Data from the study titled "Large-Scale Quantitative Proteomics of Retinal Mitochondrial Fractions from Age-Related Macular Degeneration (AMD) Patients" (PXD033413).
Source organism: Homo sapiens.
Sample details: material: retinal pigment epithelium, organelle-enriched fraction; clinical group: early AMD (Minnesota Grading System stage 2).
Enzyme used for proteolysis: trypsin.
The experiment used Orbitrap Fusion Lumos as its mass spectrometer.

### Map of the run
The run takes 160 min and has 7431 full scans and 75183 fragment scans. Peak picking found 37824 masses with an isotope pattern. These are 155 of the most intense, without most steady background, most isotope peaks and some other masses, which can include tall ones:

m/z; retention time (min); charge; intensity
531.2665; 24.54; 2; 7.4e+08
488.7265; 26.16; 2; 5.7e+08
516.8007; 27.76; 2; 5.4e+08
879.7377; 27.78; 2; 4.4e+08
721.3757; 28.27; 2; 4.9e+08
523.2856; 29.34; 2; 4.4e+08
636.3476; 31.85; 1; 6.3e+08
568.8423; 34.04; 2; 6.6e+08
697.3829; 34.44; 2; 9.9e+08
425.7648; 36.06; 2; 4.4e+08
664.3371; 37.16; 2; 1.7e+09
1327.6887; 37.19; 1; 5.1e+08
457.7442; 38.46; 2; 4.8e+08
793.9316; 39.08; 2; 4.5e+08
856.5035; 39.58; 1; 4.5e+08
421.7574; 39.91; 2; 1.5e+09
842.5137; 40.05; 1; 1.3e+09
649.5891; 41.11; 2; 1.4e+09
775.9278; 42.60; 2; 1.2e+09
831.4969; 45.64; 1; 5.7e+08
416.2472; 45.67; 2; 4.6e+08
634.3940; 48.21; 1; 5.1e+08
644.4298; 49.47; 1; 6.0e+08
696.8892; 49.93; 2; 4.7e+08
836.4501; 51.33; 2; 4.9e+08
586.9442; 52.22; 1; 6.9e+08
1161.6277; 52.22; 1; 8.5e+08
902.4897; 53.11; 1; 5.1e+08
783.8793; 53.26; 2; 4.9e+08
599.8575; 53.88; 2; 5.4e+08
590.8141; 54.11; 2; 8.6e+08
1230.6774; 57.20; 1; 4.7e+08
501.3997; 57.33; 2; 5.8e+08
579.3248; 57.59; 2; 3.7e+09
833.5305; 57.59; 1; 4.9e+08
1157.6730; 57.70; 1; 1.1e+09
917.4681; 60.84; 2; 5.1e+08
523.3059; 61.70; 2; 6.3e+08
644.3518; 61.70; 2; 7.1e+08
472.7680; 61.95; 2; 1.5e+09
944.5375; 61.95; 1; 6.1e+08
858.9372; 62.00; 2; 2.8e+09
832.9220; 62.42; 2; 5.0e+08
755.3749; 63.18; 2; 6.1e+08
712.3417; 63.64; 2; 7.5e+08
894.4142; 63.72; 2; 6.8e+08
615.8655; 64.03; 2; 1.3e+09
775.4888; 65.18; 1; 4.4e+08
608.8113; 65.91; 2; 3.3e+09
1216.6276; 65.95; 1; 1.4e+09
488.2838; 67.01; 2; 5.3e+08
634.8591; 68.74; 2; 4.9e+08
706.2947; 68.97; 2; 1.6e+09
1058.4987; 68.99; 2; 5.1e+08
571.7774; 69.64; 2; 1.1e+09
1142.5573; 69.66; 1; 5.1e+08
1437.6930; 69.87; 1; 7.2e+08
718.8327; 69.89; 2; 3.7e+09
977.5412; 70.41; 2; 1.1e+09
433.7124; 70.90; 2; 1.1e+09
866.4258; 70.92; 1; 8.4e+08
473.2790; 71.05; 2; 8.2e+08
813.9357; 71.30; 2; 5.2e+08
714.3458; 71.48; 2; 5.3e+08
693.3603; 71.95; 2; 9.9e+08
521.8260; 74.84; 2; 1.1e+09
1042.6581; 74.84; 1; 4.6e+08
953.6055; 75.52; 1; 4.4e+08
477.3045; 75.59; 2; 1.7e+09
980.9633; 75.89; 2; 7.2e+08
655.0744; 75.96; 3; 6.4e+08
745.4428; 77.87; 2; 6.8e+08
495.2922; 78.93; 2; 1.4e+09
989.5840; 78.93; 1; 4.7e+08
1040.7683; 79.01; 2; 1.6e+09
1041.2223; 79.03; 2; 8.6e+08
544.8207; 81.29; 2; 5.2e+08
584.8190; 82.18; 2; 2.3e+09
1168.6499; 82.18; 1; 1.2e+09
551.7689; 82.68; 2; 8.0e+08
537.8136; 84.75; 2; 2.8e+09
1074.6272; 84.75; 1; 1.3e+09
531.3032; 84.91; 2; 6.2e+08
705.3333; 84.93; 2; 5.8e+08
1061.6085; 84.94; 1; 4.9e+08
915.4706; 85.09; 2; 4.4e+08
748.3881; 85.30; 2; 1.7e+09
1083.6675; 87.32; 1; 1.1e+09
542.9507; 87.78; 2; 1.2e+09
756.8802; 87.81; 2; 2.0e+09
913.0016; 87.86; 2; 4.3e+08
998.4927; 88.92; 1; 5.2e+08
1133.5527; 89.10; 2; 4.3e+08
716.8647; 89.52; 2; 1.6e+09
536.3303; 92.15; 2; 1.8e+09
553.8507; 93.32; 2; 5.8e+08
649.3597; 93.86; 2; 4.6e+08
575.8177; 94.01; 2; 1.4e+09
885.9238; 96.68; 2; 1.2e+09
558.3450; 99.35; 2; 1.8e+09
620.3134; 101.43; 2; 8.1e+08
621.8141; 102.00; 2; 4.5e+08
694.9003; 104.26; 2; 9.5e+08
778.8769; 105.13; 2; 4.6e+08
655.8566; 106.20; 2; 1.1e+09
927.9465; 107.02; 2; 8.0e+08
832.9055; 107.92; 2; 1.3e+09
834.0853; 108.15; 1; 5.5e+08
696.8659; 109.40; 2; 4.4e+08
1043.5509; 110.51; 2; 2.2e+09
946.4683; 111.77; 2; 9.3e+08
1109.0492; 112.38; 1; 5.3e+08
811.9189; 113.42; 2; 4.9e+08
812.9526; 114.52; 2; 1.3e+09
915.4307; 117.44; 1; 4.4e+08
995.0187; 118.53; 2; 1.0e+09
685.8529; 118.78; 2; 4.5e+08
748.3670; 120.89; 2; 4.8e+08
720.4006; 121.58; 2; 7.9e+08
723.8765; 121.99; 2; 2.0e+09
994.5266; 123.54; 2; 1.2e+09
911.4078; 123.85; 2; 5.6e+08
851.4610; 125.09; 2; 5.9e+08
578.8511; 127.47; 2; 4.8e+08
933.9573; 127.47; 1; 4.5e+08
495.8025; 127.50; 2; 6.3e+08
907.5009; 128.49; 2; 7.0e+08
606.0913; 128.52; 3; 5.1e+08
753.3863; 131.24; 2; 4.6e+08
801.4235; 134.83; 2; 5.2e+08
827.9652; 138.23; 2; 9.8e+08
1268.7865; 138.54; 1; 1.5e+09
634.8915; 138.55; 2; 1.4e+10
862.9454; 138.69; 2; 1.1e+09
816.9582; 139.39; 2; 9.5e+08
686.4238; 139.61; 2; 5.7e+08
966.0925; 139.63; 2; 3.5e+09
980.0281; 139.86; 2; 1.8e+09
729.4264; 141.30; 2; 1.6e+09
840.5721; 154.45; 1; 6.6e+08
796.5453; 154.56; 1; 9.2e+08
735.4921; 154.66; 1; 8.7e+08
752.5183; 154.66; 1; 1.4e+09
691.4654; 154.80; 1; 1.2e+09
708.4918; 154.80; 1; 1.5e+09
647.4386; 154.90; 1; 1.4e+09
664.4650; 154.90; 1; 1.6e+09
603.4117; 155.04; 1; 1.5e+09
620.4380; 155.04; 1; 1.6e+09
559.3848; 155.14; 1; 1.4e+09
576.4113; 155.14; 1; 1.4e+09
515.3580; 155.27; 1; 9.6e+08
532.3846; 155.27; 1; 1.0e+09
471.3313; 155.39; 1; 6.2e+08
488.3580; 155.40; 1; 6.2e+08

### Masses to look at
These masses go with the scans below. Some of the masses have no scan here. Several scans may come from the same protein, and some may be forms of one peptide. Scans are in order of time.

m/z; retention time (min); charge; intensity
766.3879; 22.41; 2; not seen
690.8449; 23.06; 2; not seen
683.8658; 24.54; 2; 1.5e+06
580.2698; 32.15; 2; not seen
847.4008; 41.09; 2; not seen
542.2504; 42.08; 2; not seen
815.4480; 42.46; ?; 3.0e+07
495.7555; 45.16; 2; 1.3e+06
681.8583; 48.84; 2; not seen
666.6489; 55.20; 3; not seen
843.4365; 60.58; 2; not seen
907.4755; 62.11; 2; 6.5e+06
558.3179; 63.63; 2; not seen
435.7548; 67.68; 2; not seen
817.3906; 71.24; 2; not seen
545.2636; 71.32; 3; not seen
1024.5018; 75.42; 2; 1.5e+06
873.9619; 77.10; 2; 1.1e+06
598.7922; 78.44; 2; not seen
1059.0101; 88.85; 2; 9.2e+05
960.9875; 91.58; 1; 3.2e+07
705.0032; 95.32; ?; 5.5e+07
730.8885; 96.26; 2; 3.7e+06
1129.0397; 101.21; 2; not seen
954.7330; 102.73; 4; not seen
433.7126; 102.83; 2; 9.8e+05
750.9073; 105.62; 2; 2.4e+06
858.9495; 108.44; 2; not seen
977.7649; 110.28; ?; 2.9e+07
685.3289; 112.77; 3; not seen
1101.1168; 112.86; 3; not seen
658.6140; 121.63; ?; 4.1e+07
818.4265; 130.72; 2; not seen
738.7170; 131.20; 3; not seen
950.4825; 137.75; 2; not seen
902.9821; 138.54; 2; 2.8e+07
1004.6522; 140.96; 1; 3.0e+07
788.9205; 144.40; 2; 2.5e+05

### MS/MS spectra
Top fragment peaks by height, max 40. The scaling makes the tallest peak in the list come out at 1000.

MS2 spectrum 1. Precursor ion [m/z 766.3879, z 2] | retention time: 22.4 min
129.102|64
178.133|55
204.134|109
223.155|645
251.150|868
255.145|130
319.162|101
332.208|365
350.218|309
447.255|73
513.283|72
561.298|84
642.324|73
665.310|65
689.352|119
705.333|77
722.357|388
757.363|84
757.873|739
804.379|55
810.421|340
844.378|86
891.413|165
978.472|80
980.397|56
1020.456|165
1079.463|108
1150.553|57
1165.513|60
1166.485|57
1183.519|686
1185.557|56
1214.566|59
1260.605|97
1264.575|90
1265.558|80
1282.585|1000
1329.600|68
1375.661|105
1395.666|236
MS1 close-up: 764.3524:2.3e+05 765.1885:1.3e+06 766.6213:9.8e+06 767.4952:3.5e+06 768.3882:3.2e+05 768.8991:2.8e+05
Proposed peptide: RGPAPQDQAGPGGAPR
Match confidence: 90%
Alternatives: n/a
Protein: Putative lipid scramblase CLPTM1 (CLPTM1, O96005)
Interpreted peaks: [(255.145, "y2-NH3"), (705.333, "b7-NH3"), (722.357, "b7"), (757.873, "parent-NH3^2+"), (810.421, "y9"), (978.472, "b10"), (1150.553, "y12"), (1260.605, "b14"), (1375.661, "y15")]
Looks chimeric with: HLVYESDQNKDGK [z=2] - y2 204.134, b2 251.150, y3 319.162, b3 350.218, y4 447.255, b4 513.283, y5 561.298, b5 642.324, y6 689.352, y7 804.379, b7 844.378, y8 891.413, y9 1020.456, y10 1183.519, y11 1282.585, b11 1329.600, y12 1395.666

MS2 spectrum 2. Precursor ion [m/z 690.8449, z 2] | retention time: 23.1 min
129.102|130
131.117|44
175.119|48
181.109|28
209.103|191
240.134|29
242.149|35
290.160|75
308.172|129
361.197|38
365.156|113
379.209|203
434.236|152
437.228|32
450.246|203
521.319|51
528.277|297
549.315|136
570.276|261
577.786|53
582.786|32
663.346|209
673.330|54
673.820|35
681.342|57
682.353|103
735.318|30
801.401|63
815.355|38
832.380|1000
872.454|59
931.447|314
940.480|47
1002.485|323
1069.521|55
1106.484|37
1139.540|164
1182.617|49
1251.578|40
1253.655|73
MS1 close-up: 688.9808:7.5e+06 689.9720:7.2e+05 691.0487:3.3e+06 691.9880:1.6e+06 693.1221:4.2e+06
Proposed peptide: LQHAVPADDGTTR
Match confidence: 99%
Alternatives: n/a
Protein: Plakophilin-4 (PKP4, Q99569)
Interpreted peaks: [(175.119, "y1"), (181.109, "int(HA-CO)"), (209.103, "int(HA)"), (242.149, "b2"), (308.172, "int(HAV)"), (361.197, "b3-H2O"), (379.209, "b3"), (434.236, "y4"), (450.246, "b4"), (521.319, "a5"), (549.315, "b5"), (570.276, "y11^2+"), (815.355, "y8-NH3"), (832.380, "y8"), (931.447, "y9"), (1002.485, "y10"), (1139.540, "y11")]

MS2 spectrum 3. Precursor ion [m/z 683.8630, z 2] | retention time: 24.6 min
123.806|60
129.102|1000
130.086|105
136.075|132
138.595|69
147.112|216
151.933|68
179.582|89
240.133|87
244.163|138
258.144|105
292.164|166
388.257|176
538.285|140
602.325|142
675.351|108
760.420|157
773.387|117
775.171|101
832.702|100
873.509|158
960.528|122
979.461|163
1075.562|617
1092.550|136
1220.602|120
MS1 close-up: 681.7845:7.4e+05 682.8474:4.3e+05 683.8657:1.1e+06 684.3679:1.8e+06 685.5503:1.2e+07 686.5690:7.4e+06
Proposed peptide: YKDSLKEDIQK
Match confidence: 99%
Alternatives: n/a
Protein: Isoform 2 of UDP-N-acetylglucosamine transferase subunit ALG13 (ALG13, Q9NP73-2) (or a close relative)
Interpreted peaks: [(129.102, "y1-H2O"), (130.086, "y1-NH3"), (136.075, "imm Y"), (147.112, "y1"), (258.144, "y2-NH3"), (292.164, "b2"), (388.257, "y3"), (538.285, "y9^2+"), (602.325, "y10^2+"), (675.351, "parent-NH3^2+"), (760.420, "y6"), (873.509, "y7"), (960.528, "y8"), (979.461, "b8"), (1075.562, "y9"), (1092.550, "b9"), (1220.602, "b10")]

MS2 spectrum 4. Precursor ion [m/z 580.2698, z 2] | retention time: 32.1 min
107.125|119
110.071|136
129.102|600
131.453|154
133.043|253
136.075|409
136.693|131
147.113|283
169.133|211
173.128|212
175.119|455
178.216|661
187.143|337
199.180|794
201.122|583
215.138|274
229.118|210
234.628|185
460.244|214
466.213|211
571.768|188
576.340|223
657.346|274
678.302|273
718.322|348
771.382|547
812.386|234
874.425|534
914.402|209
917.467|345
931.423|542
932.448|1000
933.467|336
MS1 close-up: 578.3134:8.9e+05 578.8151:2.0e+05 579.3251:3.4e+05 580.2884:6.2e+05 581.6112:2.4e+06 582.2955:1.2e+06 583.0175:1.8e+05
Proposed peptide: DLC(+57.02)NTHLMR
Match confidence: 80%
Alternatives: n/a
Protein: DNA-dependent protein kinase catalytic subunit (PRKDC, P78527), if the peptide is right
Interpreted peaks: [(110.071, "imm H"), (133.043, "imm C(cam)"), (175.119, "y1"), (201.122, "a2"), (229.118, "b2"), (466.213, "y7^2+"), (657.346, "y5"), (771.382, "y6"), (914.402, "y7-NH3"), (931.423, "y7")]

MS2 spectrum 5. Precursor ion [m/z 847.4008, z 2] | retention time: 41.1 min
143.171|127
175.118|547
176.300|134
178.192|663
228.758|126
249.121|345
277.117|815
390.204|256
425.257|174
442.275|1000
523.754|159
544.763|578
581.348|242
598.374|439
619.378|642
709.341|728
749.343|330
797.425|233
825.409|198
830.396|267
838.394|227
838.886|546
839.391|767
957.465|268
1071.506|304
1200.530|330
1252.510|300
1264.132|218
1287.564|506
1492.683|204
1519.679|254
Proposed peptide: FELSENC(+57.02)SERPGLR
Match confidence: 90%
Alternatives: n/a
Protein: Dynactin subunit 1 (DCTN1, Q14203)
Interpreted peaks: [(175.118, "y1"), (249.121, "a2"), (277.117, "b2"), (390.204, "b3"), (442.275, "y4"), (544.763, "y9^2+"), (581.348, "y5-NH3"), (598.374, "y5"), (709.341, "y12^2+"), (797.425, "y7-NH3"), (838.394, "parent-H2O^2+"), (838.886, "parent-NH3^2+"), (839.391, "parent-NH3^2+ M+1"), (957.465, "y8-NH3"), (1071.506, "y9-NH3"), (1200.530, "y10-NH3"), (1252.510, "b10"), (1287.564, "y11-NH3"), (1519.679, "b13")]

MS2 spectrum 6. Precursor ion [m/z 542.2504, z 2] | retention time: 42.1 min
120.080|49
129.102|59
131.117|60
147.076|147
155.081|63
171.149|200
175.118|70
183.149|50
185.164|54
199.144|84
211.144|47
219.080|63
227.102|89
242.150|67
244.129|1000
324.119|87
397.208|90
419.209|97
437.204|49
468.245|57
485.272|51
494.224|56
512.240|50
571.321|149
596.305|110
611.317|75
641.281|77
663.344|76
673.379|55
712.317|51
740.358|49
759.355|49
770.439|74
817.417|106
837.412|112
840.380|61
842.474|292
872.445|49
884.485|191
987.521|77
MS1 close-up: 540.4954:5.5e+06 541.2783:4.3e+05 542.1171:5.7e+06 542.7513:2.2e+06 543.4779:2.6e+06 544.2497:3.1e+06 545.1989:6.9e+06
Proposed peptide: EDPLGEAQPQ
Match confidence: 99%
Alternatives: n/a
Protein: Inositol polyphosphate 5-phosphatase K (INPP5K, Q9BT40)
Interpreted peaks: [(147.076, "y1"), (227.102, "y2-NH3"), (244.129, "y2"), (324.119, "b3-H2O"), (397.208, "int(PLGE)"), (437.204, "b4-H2O"), (468.245, "int(PLGEA)"), (494.224, "b5-H2O"), (512.240, "b5"), (596.305, "int(PLGEAQ)"), (641.281, "b6"), (712.317, "b7"), (840.380, "b8")]

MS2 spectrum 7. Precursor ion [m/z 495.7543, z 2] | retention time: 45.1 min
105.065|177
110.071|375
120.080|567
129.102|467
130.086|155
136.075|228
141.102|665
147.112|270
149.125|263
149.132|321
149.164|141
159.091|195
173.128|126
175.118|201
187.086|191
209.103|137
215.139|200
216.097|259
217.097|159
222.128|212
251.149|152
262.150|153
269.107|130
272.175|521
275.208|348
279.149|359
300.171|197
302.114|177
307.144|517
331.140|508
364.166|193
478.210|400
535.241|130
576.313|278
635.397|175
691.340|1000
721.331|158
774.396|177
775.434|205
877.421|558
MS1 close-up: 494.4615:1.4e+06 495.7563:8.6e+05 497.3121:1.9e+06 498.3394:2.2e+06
Proposed peptide: LWDWDKK
Match confidence: 99%
Alternatives: n/a
Protein: Coatomer subunit beta' (COPB2, P35606)
Interpreted peaks: [(129.102, "y1-H2O"), (130.086, "y1-NH3"), (147.112, "y1"), (159.091, "imm W"), (272.175, "a2"), (275.208, "y2"), (300.171, "b2"), (576.313, "y4"), (691.340, "y5"), (877.421, "y6")]

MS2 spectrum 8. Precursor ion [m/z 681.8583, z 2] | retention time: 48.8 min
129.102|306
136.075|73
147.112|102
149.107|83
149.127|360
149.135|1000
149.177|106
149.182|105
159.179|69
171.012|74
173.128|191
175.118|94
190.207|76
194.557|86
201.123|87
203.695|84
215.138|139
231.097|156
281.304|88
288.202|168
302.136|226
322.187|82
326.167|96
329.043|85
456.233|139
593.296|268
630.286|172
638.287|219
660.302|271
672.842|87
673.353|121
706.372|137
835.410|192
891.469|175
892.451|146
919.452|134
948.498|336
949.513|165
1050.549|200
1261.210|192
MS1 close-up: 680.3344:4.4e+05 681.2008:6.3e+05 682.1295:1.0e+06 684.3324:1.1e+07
Proposed peptide: TEALLELHGHSR
Match confidence: 99%
Alternatives: n/a
Protein: Coronin-2B (CORO2B, Q9UQ03)
Interpreted peaks: [(175.118, "y1"), (231.097, "b2"), (302.136, "b3"), (456.233, "y4"), (593.296, "y5"), (672.842, "parent-H2O^2+"), (673.353, "parent-NH3^2+"), (706.372, "y6"), (835.410, "y7"), (948.498, "y8")]

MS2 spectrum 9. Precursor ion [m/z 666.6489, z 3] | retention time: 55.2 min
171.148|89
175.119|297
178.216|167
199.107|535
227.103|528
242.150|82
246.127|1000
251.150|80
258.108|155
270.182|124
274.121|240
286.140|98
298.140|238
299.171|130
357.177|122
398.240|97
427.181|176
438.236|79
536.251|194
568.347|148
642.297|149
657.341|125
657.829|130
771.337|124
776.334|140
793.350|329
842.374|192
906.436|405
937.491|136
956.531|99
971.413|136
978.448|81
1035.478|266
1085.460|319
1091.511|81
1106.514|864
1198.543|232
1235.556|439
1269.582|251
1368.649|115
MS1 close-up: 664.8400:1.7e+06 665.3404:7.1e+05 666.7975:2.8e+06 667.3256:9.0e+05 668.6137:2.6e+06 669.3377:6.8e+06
Proposed peptide: C(+57.02)IAGEVVALNEAESNHER
Match confidence: 99%
Alternatives: n/a
Protein: DmX-like protein 1 (DMXL1, Q9Y485)
Interpreted peaks: [(175.119, "y1"), (242.150, "int(IAG)"), (246.127, "a2"), (258.108, "int(AGE)"), (270.182, "int(VVA)"), (274.121, "b2"), (286.140, "int(GEV)"), (299.171, "int(ALN)"), (357.177, "int(LNE)"), (398.240, "int(VALN)"), (642.297, "y5"), (771.337, "y6"), (842.374, "y7"), (971.413, "y8"), (1085.460, "y9"), (1198.543, "y10"), (1269.582, "y11"), (1368.649, "y12")]

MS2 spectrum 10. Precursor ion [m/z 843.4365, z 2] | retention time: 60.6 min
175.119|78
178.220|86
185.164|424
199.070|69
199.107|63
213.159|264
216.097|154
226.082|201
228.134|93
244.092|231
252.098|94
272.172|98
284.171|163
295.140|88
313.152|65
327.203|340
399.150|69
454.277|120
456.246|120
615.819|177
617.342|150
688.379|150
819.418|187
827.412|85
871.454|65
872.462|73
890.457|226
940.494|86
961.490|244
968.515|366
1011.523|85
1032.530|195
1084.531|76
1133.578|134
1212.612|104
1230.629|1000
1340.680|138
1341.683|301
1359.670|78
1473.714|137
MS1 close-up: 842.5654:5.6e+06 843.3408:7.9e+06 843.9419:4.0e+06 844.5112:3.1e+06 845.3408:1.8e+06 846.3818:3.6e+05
Proposed peptide: VINEPTAAAMAYGLHK
Match confidence: 99%
Alternatives: n/a
Protein: Heat shock 70 kDa protein 13 (HSPA13, P48723)
Interpreted peaks: [(185.164, "a2"), (199.107, "int(PT)"), (213.159, "b2"), (216.097, "int(NE-CO)"), (226.082, "int(NE-H2O)"), (228.134, "int(IN)"), (244.092, "int(NE)"), (284.171, "y2"), (327.203, "b3"), (454.277, "y4"), (456.246, "b4"), (615.819, "y12^2+"), (617.342, "y5"), (688.379, "y6"), (819.418, "y7"), (890.457, "y8"), (961.490, "y9"), (1032.530, "y10"), (1133.578, "y11"), (1212.612, "y12-H2O"), (1230.629, "y12"), (1359.670, "y13"), (1473.714, "y14")]

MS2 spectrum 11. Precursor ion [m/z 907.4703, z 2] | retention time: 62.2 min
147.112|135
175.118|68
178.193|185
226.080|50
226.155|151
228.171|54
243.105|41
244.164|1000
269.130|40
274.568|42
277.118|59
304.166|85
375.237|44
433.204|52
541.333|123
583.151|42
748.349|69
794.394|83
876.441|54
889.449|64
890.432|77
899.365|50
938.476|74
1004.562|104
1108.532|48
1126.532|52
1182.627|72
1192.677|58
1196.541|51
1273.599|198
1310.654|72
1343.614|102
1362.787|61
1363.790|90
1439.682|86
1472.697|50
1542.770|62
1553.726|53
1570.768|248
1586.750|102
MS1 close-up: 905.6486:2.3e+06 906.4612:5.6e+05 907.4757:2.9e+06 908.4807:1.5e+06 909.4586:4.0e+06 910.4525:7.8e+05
Proposed peptide: VKFEEDKSYFPSIPK
Match confidence: 99%
Alternatives: n/a
Protein: Unconventional myosin-VIIa (MYO7A, Q13402)
Interpreted peaks: [(147.112, "y1"), (226.155, "y2-H2O"), (228.171, "b2"), (244.164, "y2"), (277.118, "int(FE)"), (375.237, "b3"), (541.333, "y5"), (748.349, "b6"), (876.441, "b7"), (1108.532, "b9-H2O"), (1126.532, "b9"), (1273.599, "b10"), (1310.654, "y11"), (1439.682, "y12"), (1542.770, "a13"), (1553.726, "b13-NH3"), (1570.768, "b13"), (1586.750, "y13")]

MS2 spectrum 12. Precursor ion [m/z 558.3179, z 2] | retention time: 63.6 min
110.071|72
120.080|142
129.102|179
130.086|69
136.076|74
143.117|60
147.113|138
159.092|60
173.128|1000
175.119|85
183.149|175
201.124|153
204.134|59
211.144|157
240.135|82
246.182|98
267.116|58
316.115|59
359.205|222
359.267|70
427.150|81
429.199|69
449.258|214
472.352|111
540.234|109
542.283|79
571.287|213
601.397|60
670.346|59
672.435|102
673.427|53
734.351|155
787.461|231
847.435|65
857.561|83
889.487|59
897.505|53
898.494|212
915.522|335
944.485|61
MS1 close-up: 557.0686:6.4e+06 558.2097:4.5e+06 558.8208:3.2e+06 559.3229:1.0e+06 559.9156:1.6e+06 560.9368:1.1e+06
Proposed peptide: SIQDAELLVK
Match confidence: 99%
Alternatives: n/a
Protein: Microtubule-actin cross-linking factor 1, isoforms 1/2/3/4/5 (MACF1, Q9UPN3)
Interpreted peaks: [(129.102, "y1-H2O"), (130.086, "y1-NH3"), (147.113, "y1"), (173.128, "a2"), (201.124, "b2"), (246.182, "y2"), (316.115, "int(DAE)"), (359.267, "y3"), (429.199, "int(DAEL)"), (449.258, "y8-H2O^2+"), (472.352, "y4"), (601.397, "y5"), (672.435, "y6"), (787.461, "y7"), (897.505, "y8-H2O"), (898.494, "y8-NH3"), (915.522, "y8")]

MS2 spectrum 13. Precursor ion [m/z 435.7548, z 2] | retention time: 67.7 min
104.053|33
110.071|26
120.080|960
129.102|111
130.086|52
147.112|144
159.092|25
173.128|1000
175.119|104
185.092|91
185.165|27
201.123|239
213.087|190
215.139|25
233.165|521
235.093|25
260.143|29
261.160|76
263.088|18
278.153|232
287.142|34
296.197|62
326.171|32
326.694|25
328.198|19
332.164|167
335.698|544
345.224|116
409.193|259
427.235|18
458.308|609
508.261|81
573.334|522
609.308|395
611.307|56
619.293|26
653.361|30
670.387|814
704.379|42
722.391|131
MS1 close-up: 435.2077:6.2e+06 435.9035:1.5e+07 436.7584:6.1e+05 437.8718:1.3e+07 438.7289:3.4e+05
Proposed peptide: SLPDLGLR
Match confidence: 99%
Alternatives: n/a
Protein: Pyruvate carboxylase, mitochondrial (PC, P11498)
Interpreted peaks: [(173.128, "a2"), (175.119, "y1"), (185.092, "int(PD-CO)"), (201.123, "b2"), (213.087, "int(PD)"), (326.171, "int(LPD)"), (326.694, "y6-H2O^2+"), (328.198, "y3-NH3"), (335.698, "y6^2+"), (345.224, "y3"), (458.308, "y4"), (573.334, "y5"), (653.361, "y6-NH3"), (670.387, "y6")]

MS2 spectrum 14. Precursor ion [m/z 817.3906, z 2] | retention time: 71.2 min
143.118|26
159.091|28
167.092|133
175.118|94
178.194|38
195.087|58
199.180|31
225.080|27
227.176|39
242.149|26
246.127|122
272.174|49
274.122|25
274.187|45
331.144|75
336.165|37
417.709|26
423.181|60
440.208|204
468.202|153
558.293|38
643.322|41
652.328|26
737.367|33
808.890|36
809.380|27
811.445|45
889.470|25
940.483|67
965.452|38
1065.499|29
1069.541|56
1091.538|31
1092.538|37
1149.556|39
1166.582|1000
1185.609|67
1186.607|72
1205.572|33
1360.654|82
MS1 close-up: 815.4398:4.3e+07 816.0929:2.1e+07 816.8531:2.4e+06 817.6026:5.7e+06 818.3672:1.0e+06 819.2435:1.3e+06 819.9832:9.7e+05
Proposed peptide: C(+57.02)LGHPEEFYNLVR
Match confidence: 99%
Alternatives: n/a
Protein: Squalene synthase (FDFT1, P37268)
Interpreted peaks: [(167.092, "int(GH-CO)"), (175.118, "y1"), (195.087, "int(GH)"), (246.127, "a2"), (274.122, "b2"), (274.187, "y2"), (331.144, "b3"), (440.208, "a4"), (468.202, "b4"), (643.322, "y10-H2O^2+"), (652.328, "y10^2+"), (737.367, "y12^2+"), (808.890, "parent-NH3^2+"), (811.445, "y6"), (940.483, "y7"), (1069.541, "y8"), (1149.556, "y9-NH3"), (1166.582, "y9"), (1360.654, "y11")]

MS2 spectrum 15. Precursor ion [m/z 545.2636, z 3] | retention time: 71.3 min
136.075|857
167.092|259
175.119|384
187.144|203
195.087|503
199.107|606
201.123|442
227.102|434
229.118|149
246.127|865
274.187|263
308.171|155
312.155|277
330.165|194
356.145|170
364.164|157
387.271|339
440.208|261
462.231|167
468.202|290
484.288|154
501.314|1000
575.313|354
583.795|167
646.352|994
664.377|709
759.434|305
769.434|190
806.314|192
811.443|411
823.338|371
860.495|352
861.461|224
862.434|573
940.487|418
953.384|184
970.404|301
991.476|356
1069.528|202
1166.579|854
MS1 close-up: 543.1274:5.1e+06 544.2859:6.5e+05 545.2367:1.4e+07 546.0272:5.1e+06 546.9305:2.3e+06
Same neutral mass as scan 14, at another charge and at about the same time. The peaks in common include scan 14's b4, y1, y2, y6, y7, y8 and y9.
Proposed peptide: C(+57.02)LGHPEEFYNLVR
Match confidence: 99%
Alternatives: n/a
Protein: Squalene synthase (FDFT1, P37268)
Interpreted peaks: [(136.075, "imm Y"), (167.092, "int(GH-CO)"), (175.119, "y1"), (195.087, "int(GH)"), (199.107, "int(PE-CO)"), (227.102, "int(PE)"), (246.127, "a2"), (274.187, "y2"), (308.171, "int(LGH)"), (356.145, "int(PEE)"), (364.164, "int(HPE)"), (387.271, "y3"), (440.208, "a4"), (462.231, "y7-NH3^2+"), (468.202, "b4"), (484.288, "y4-NH3"), (501.314, "y4"), (583.795, "y9^2+"), (664.377, "y5"), (811.443, "y6"), (823.338, "b7"), (940.487, "y7"), (970.404, "b8"), (1069.528, "y8"), (1166.579, "y9")]

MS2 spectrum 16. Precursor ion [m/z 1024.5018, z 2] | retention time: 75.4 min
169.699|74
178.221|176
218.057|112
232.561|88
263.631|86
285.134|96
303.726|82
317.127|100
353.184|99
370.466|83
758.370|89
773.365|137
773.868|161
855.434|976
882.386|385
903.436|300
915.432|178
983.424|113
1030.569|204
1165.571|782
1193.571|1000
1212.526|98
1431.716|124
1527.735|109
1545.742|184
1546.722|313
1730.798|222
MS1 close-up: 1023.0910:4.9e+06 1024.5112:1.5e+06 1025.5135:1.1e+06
Proposed peptide: RQPC(+57.02)AGPDTPIPPASHFSL
Match confidence: 90%
Alternatives: n/a
Protein: Inositol polyphosphate 5-phosphatase K (INPP5K, Q9BT40)
Interpreted peaks: [(285.134, "int(HF)"), (758.370, "y7"), (773.365, "b15^2+"), (773.868, "b15^2+ M+1"), (855.434, "y8"), (882.386, "b8"), (915.432, "b17^2+"), (983.424, "b9"), (1165.571, "a11"), (1193.571, "b11"), (1527.735, "b15-H2O"), (1545.742, "b15")]

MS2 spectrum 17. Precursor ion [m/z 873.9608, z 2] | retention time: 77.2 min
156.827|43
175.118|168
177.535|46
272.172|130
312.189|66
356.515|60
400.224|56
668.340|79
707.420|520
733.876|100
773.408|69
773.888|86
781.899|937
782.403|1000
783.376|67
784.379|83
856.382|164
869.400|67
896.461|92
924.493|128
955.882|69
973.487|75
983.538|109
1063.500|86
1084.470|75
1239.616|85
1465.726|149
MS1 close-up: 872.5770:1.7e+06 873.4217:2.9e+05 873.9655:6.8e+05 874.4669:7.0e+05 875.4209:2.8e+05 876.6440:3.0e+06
Proposed peptide: ALPPEQQFEPPLQPR
Match confidence: 99%
Alternatives: n/a
Protein: 2-aminoethanethiol dioxygenase (ADO, Q96SZ5)
Interpreted peaks: [(175.118, "y1"), (272.172, "y2"), (400.224, "y3"), (707.420, "y6"), (781.899, "y13^2+"), (782.403, "y13^2+ M+1"), (983.538, "y8"), (1465.726, "y12")]

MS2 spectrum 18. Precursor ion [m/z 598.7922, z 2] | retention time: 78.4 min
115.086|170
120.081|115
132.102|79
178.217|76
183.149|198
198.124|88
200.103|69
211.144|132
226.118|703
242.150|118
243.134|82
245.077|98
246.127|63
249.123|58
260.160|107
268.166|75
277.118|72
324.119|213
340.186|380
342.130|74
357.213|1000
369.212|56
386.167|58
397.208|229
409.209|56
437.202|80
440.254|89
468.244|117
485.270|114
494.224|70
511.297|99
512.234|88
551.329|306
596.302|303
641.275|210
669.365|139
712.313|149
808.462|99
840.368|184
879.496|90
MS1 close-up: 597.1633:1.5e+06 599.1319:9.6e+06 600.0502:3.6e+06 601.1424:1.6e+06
Compared with scan 6, the neutral mass is about 113.08 Da heavier. Recurring here: that scan's b5, b6, b7 and b8. Moved by the same mass: scan 6's y1 to 260.160 (y2 here), y2 to 357.213 (y3 here).
Proposed peptide: EDPLGEAQPQI
Match confidence: 99%
Alternatives: n/a
Protein: Inositol polyphosphate 5-phosphatase K (INPP5K, Q9BT40)
Interpreted peaks: [(132.102, "y1"), (183.149, "int(PL-CO)"), (198.124, "int(QP-CO)"), (200.103, "int(AQ)"), (211.144, "int(PL)"), (226.118, "int(QP)"), (242.150, "y2-H2O"), (243.134, "y2-NH3"), (245.077, "b2"), (260.160, "y2"), (268.166, "int(PLG)"), (324.119, "b3-H2O"), (340.186, "y3-NH3"), (342.130, "b3"), (357.213, "y3"), (386.167, "int(GEAQ)"), (397.208, "int(PLGE)"), (437.202, "b4-H2O"), (468.244, "y4-NH3"), (485.270, "y4"), (494.224, "b5-H2O"), (512.234, "b5"), (596.302, "int(PLGEAQ)"), (641.275, "b6"), (712.313, "b7"), (840.368, "b8")]

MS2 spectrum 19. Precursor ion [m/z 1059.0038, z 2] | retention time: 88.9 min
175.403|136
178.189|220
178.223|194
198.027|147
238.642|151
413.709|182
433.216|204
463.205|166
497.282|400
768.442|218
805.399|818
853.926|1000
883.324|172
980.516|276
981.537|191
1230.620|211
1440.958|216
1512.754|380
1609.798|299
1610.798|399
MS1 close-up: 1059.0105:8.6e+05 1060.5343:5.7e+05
Proposed peptide: none found

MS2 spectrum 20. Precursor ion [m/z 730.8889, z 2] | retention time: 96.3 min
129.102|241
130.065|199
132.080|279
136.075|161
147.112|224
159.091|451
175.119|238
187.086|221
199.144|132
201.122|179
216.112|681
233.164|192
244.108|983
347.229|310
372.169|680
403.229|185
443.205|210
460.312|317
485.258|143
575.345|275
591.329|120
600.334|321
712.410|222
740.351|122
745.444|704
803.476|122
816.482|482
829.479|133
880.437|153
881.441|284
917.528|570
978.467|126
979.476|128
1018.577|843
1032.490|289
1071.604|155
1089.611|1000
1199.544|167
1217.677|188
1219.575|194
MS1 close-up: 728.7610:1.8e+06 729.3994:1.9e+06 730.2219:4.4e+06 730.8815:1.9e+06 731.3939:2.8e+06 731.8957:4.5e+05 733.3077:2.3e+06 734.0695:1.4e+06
Proposed peptide: GWQATTAGLDLSLK
Match confidence: 99%
Alternatives: n/a
Protein: Scavenger receptor class A member 3 (SCARA3, Q6AZY7)
Interpreted peaks: [(129.102, "y1-H2O"), (147.112, "y1"), (159.091, "imm W"), (201.122, "int(LS)"), (216.112, "a2"), (244.108, "b2"), (347.229, "y3"), (372.169, "b3"), (443.205, "b4"), (460.312, "y4"), (575.345, "y5"), (600.334, "y12-H2O^2+"), (745.444, "y7"), (816.482, "y8"), (917.528, "y9"), (1018.577, "y10"), (1071.604, "y11-H2O"), (1089.611, "y11"), (1217.677, "y12")]

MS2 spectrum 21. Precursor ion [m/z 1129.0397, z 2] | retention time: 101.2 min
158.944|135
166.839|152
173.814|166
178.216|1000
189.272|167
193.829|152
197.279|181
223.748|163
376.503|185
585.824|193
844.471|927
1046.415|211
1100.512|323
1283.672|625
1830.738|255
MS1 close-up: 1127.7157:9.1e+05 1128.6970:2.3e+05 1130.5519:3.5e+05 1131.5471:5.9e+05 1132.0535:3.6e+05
Proposed peptide: ENTQASVEDPLNDPSLVC(+57.02)IR
Match confidence: 60%
Alternatives: n/a
Protein: Transmembrane protein 117 (TMEM117, Q9H0C3), if the peptide is right
Interpreted peaks: [(844.471, "y7"), (1283.672, "y11")]

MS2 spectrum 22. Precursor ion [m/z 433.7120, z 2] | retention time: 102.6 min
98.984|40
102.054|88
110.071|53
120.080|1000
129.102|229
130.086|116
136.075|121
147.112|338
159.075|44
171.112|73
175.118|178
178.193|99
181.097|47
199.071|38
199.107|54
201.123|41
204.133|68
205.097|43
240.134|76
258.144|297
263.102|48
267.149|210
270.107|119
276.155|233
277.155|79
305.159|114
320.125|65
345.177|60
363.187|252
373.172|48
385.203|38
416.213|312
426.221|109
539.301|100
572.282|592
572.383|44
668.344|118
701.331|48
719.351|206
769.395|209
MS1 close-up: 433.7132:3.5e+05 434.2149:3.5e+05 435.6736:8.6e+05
Proposed peptide: FGC(+57.02)QVAGK
Match confidence: 75%
Alternatives: n/a
Protein: Ketohexokinase (KHK, P50053), if the peptide is right
Interpreted peaks: [(120.080, "imm F"), (129.102, "y1-H2O"), (130.086, "y1-NH3"), (147.112, "y1"), (204.133, "y2"), (205.097, "b2"), (258.144, "y3-NH3"), (719.351, "y7")]

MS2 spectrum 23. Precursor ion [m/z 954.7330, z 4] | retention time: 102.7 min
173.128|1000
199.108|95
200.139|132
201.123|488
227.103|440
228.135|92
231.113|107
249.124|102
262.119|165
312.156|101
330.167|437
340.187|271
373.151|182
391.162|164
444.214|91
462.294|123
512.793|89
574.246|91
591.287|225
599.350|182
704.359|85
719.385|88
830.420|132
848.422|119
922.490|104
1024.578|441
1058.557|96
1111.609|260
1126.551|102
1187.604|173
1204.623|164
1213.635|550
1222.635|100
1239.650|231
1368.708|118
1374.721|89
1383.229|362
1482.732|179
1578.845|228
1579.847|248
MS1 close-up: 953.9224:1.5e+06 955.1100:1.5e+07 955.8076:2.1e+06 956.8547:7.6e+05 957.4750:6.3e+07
Proposed peptide: TVEFNLTDMPEIPENHLKEPLEQSPTNIHTTLK
Match confidence: 90%
Alternatives: n/a
Protein: Bestrophin-1 (BEST1, O76090)
Interpreted peaks: [(173.128, "a2"), (199.108, "int(PT)"), (200.139, "int(NL-CO)"), (201.123, "b2"), (227.103, "int(PE)"), (228.135, "int(NL)"), (262.119, "int(FN)"), (312.156, "b3-H2O"), (330.167, "b3"), (340.187, "int(PEI)"), (373.151, "int(EFN-H2O)"), (391.162, "int(EFN)"), (462.294, "y4"), (512.793, "y9^2+"), (574.246, "b5-NH3"), (591.287, "int(PENHL)"), (599.350, "y5"), (704.359, "b6"), (719.385, "int(PENHLK)"), (922.490, "y24^3+"), (1024.578, "y9"), (1111.609, "y10"), (1204.623, "y21-H2O^2+"), (1213.635, "y21^2+"), (1222.635, "y11-NH3"), (1368.708, "y12"), (1374.721, "y24-NH3^2+"), (1383.229, "y24^2+"), (1578.845, "y14"), (1579.847, "y14 M+1")]

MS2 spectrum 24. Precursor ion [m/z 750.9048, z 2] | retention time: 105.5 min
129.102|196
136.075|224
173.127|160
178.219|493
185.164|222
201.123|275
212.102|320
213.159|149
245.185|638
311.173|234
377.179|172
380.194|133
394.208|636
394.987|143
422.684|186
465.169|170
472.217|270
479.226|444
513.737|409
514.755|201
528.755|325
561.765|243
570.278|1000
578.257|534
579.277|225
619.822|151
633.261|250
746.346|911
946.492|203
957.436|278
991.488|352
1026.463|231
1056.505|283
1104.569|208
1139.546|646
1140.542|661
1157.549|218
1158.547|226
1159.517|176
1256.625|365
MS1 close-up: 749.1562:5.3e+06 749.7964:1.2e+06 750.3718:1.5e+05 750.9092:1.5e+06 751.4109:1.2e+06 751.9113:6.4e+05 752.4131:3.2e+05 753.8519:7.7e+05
Proposed peptide: IPDHDPAPNVTVLL
Match confidence: 90%
Alternatives: n/a
Protein: Ribosome-binding protein 1 (RRBP1, Q9P2E9)
Interpreted peaks: [(173.127, "int(VT-CO)"), (185.164, "int(VL-CO)"), (201.123, "int(VT)"), (212.102, "int(PN)"), (213.159, "int(VL)"), (245.185, "y2"), (380.194, "int(PAPN)"), (465.169, "int(PDHD)"), (479.226, "b9^2+"), (528.755, "b10^2+"), (570.278, "b11-H2O^2+"), (578.257, "b5"), (579.277, "b11^2+"), (619.822, "b12-H2O^2+"), (633.261, "int(PDHDPA)"), (746.346, "b7"), (957.436, "b9"), (1056.505, "b10"), (1139.546, "b11-H2O"), (1140.542, "b11-NH3"), (1157.549, "b11"), (1158.547, "b11 M+1"), (1256.625, "b12")]

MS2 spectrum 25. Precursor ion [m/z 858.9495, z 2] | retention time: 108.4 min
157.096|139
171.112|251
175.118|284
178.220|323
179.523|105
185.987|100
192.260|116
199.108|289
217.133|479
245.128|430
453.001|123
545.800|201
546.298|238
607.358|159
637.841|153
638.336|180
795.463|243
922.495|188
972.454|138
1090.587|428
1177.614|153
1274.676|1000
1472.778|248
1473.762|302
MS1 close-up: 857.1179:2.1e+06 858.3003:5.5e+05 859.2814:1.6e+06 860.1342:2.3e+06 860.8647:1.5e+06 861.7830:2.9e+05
Proposed peptide: PFPTPSPASLDVYVAR
Match confidence: 90%
Alternatives: n/a
Protein: Protein Shroom2 (SHROOM2, Q13796)
Interpreted peaks: [(171.112, "int(VA)"), (175.118, "y1"), (199.108, "int(PT)"), (217.133, "a2"), (245.128, "b2"), (545.800, "y10^2+"), (546.298, "y10^2+ M+1"), (607.358, "y5"), (637.841, "y12^2+"), (922.495, "y8"), (1090.587, "y10"), (1177.614, "y11"), (1274.676, "y12"), (1472.778, "y14")]

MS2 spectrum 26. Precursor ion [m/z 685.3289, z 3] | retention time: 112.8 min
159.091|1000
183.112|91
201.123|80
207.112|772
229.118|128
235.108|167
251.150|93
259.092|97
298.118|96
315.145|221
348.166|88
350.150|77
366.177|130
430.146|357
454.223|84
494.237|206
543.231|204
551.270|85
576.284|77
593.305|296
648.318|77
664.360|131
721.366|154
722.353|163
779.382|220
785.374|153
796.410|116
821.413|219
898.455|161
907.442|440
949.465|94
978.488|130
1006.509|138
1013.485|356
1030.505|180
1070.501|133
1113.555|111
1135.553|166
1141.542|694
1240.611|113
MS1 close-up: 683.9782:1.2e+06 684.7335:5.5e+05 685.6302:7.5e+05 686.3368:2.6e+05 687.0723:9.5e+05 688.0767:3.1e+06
Proposed peptide: none found

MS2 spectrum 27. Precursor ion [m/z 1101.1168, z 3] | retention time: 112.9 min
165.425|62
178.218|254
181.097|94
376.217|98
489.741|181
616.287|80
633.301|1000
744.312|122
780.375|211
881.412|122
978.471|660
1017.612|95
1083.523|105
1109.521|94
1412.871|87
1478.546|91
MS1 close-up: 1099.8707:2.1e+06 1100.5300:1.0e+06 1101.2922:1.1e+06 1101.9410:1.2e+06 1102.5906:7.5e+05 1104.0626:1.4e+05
Proposed peptide: SAGGDGDALC(+57.02)VTEEDLAGDDEDMPTFPC(+57.02)TQK
Match confidence: 60%
Alternatives: n/a
Protein: Scavenger receptor class A member 3 (SCARA3, Q6AZY7), if the peptide is right
Interpreted peaks: [(376.217, "y3"), (489.741, "y8^2+"), (616.287, "y5-NH3"), (633.301, "y5"), (744.312, "b9"), (780.375, "y6"), (881.412, "y7"), (978.471, "y8"), (1109.521, "y9")]

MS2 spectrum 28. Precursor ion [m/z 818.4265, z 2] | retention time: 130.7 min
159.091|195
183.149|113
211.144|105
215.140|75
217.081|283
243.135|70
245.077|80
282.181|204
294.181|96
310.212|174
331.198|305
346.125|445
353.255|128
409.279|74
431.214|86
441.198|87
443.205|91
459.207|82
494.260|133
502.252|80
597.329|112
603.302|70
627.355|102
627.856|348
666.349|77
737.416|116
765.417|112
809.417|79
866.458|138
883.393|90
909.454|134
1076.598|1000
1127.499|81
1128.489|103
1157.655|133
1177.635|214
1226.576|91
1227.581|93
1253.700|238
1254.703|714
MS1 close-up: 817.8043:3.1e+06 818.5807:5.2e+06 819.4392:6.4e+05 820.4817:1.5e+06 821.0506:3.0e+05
Proposed peptide: TDELTPIESAVSVFK
Match confidence: 99%
Alternatives: n/a
Protein: NADH dehydrogenase [ubiquinone] iron-sulfur protein 3, mitochondrial (NDUFS3, O75489)
Interpreted peaks: [(217.081, "b2"), (294.181, "y2"), (346.125, "b3"), (431.214, "a4"), (441.198, "b4-H2O"), (459.207, "b4"), (737.416, "y7"), (809.417, "parent-H2O^2+"), (866.458, "y8"), (1076.598, "y10"), (1177.635, "y11")]

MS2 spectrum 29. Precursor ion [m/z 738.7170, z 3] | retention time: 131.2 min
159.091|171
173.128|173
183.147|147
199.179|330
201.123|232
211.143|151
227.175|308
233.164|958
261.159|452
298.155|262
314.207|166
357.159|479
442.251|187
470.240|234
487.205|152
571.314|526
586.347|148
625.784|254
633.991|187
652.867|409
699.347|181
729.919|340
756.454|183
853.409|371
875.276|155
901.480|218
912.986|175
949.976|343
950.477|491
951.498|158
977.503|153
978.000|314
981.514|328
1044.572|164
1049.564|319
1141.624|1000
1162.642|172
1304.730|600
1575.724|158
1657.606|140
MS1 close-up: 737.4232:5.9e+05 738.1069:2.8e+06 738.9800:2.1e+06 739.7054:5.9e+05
Proposed peptide: FLEEEVYPLLKPYESVMK
Match confidence: 90%
Alternatives: n/a
Protein: Adenylosuccinate lyase (ADSL, P30566)
Interpreted peaks: [(233.164, "a2"), (261.159, "b2"), (487.205, "int(EEEV)"), (652.867, "y11^2+"), (853.409, "y7"), (912.986, "y15^2+"), (977.503, "y16^2+"), (978.000, "y16^2+ M+1"), (981.514, "y8"), (1304.730, "y11")]

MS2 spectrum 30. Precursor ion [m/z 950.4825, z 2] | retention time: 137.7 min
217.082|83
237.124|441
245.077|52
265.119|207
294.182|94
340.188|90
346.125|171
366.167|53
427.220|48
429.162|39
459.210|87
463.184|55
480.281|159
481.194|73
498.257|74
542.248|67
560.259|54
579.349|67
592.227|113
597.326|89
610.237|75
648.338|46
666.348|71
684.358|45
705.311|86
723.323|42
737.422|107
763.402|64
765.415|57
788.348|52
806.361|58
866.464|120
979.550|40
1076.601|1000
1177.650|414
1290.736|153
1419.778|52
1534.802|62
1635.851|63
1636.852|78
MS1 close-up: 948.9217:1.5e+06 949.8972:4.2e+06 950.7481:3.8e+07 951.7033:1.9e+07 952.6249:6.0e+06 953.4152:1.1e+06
Against scan 28, this peptide measures about 264.11 Da heavier. Shared peaks include scan 28's y2, y7, y8, y10 and y11. Moved by the same mass: that scan's b2 to 481.194 (b4 here), b3 to 610.237 (b5 here), b4 to 723.323 (b6 here).
Proposed peptide: TYTDELTPIESAVSVFK
Match confidence: 99%
Alternatives: n/a
Protein: NADH dehydrogenase [ubiquinone] iron-sulfur protein 3, mitochondrial (NDUFS3, O75489)
Interpreted peaks: [(217.082, "int(TD)"), (237.124, "a2"), (245.077, "int(DE)"), (265.119, "b2"), (294.182, "y2"), (340.188, "int(PIE)"), (346.125, "int(TDE)"), (366.167, "b3"), (427.220, "int(PIES)"), (459.210, "int(TDEL)"), (463.184, "b4-H2O"), (480.281, "y4"), (481.194, "b4"), (498.257, "int(PIESA)"), (579.349, "y5"), (592.227, "b5-H2O"), (597.326, "int(PIESAV)"), (610.237, "b5"), (705.311, "b6-H2O"), (723.323, "b6"), (737.422, "y7"), (806.361, "b7-H2O"), (866.464, "y8"), (979.550, "y9"), (1076.601, "y10"), (1177.650, "y11"), (1290.736, "y12"), (1419.778, "y13"), (1534.802, "y14"), (1635.851, "y15"), (1636.852, "y15 M+1")]

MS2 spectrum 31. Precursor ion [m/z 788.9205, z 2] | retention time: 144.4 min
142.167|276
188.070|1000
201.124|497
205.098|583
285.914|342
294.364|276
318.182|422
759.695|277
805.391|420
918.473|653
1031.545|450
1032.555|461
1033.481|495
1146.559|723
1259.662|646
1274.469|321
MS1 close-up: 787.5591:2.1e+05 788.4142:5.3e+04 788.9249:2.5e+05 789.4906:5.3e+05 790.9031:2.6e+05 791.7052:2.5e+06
Proposed peptide: DIPNILDHDLIIW
Match confidence: 90%
Alternatives: n/a
Protein: Inositol polyphosphate 5-phosphatase K (INPP5K, Q9BT40)
Interpreted peaks: [(201.124, "a2"), (205.098, "y1"), (318.182, "y2"), (918.473, "b8"), (1033.481, "b9"), (1146.559, "b10"), (1259.662, "b11")]

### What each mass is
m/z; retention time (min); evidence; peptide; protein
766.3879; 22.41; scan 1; RGPAPQDQAGPGGAPR; CLPTM1
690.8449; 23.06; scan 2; LQHAVPADDGTTR; PKP4
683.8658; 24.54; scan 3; YKDSLKEDIQK; ALG13 (or a close relative)
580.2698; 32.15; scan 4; DLC(+57.02)NTHLMR (uncertain); PRKDC, if the peptide is right
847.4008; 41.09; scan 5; FELSENC(+57.02)SERPGLR; DCTN1
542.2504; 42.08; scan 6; EDPLGEAQPQ; INPP5K
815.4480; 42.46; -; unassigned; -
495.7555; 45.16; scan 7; LWDWDKK; COPB2
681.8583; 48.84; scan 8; TEALLELHGHSR; CORO2B
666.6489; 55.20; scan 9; C(+57.02)IAGEVVALNEAESNHER; DMXL1
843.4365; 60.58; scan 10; VINEPTAAAMAYGLHK; HSPA13
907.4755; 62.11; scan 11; VKFEEDKSYFPSIPK; MYO7A
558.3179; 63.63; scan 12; SIQDAELLVK; MACF1
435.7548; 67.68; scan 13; SLPDLGLR; PC
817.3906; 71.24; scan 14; C(+57.02)LGHPEEFYNLVR; FDFT1
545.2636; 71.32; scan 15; C(+57.02)LGHPEEFYNLVR; FDFT1
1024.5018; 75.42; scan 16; RQPC(+57.02)AGPDTPIPPASHFSL; INPP5K
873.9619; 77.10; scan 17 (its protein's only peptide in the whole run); ALPPEQQFEPPLQPR; ADO (rests on one peptide)
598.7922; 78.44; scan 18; EDPLGEAQPQI; INPP5K
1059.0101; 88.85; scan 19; unassigned; -
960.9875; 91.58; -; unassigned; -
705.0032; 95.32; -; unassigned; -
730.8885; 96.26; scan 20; GWQATTAGLDLSLK; SCARA3
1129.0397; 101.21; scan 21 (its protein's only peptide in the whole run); ENTQASVEDPLNDPSLVC(+57.02)IR (uncertain); TMEM117, if the peptide is right (rests on one peptide)
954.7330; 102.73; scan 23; TVEFNLTDMPEIPENHLKEPLEQSPTNIHTTLK; BEST1
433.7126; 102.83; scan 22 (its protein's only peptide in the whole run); FGC(+57.02)QVAGK (uncertain); KHK, if the peptide is right (rests on one peptide)
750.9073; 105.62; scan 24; IPDHDPAPNVTVLL; RRBP1
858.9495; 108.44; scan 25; PFPTPSPASLDVYVAR; SHROOM2
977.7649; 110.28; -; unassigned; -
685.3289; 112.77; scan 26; unassigned; -
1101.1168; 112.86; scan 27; SAGGDGDALC(+57.02)VTEEDLAGDDEDMPTFPC(+57.02)TQK (uncertain); SCARA3, if the peptide is right
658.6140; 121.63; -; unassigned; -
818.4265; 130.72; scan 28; TDELTPIESAVSVFK; NDUFS3
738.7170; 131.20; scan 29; FLEEEVYPLLKPYESVMK; ADSL
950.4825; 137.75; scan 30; TYTDELTPIESAVSVFK; NDUFS3
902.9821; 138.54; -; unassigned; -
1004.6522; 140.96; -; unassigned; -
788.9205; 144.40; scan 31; DIPNILDHDLIIW; INPP5K

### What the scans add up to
- Scans 6, 16, 18 and 31: 4 peptides of Inositol polyphosphate 5-phosphatase K (INPP5K, Q9BT40). These scans cover residues 177-189, 277-295 and 438-448 of its 448 residues.
- Scans 28 and 30: 2 peptides of NADH dehydrogenase [ubiquinone] iron-sulfur protein 3, mitochondrial (NDUFS3, O75489). These scans cover residues 145-161 of its 264 residues.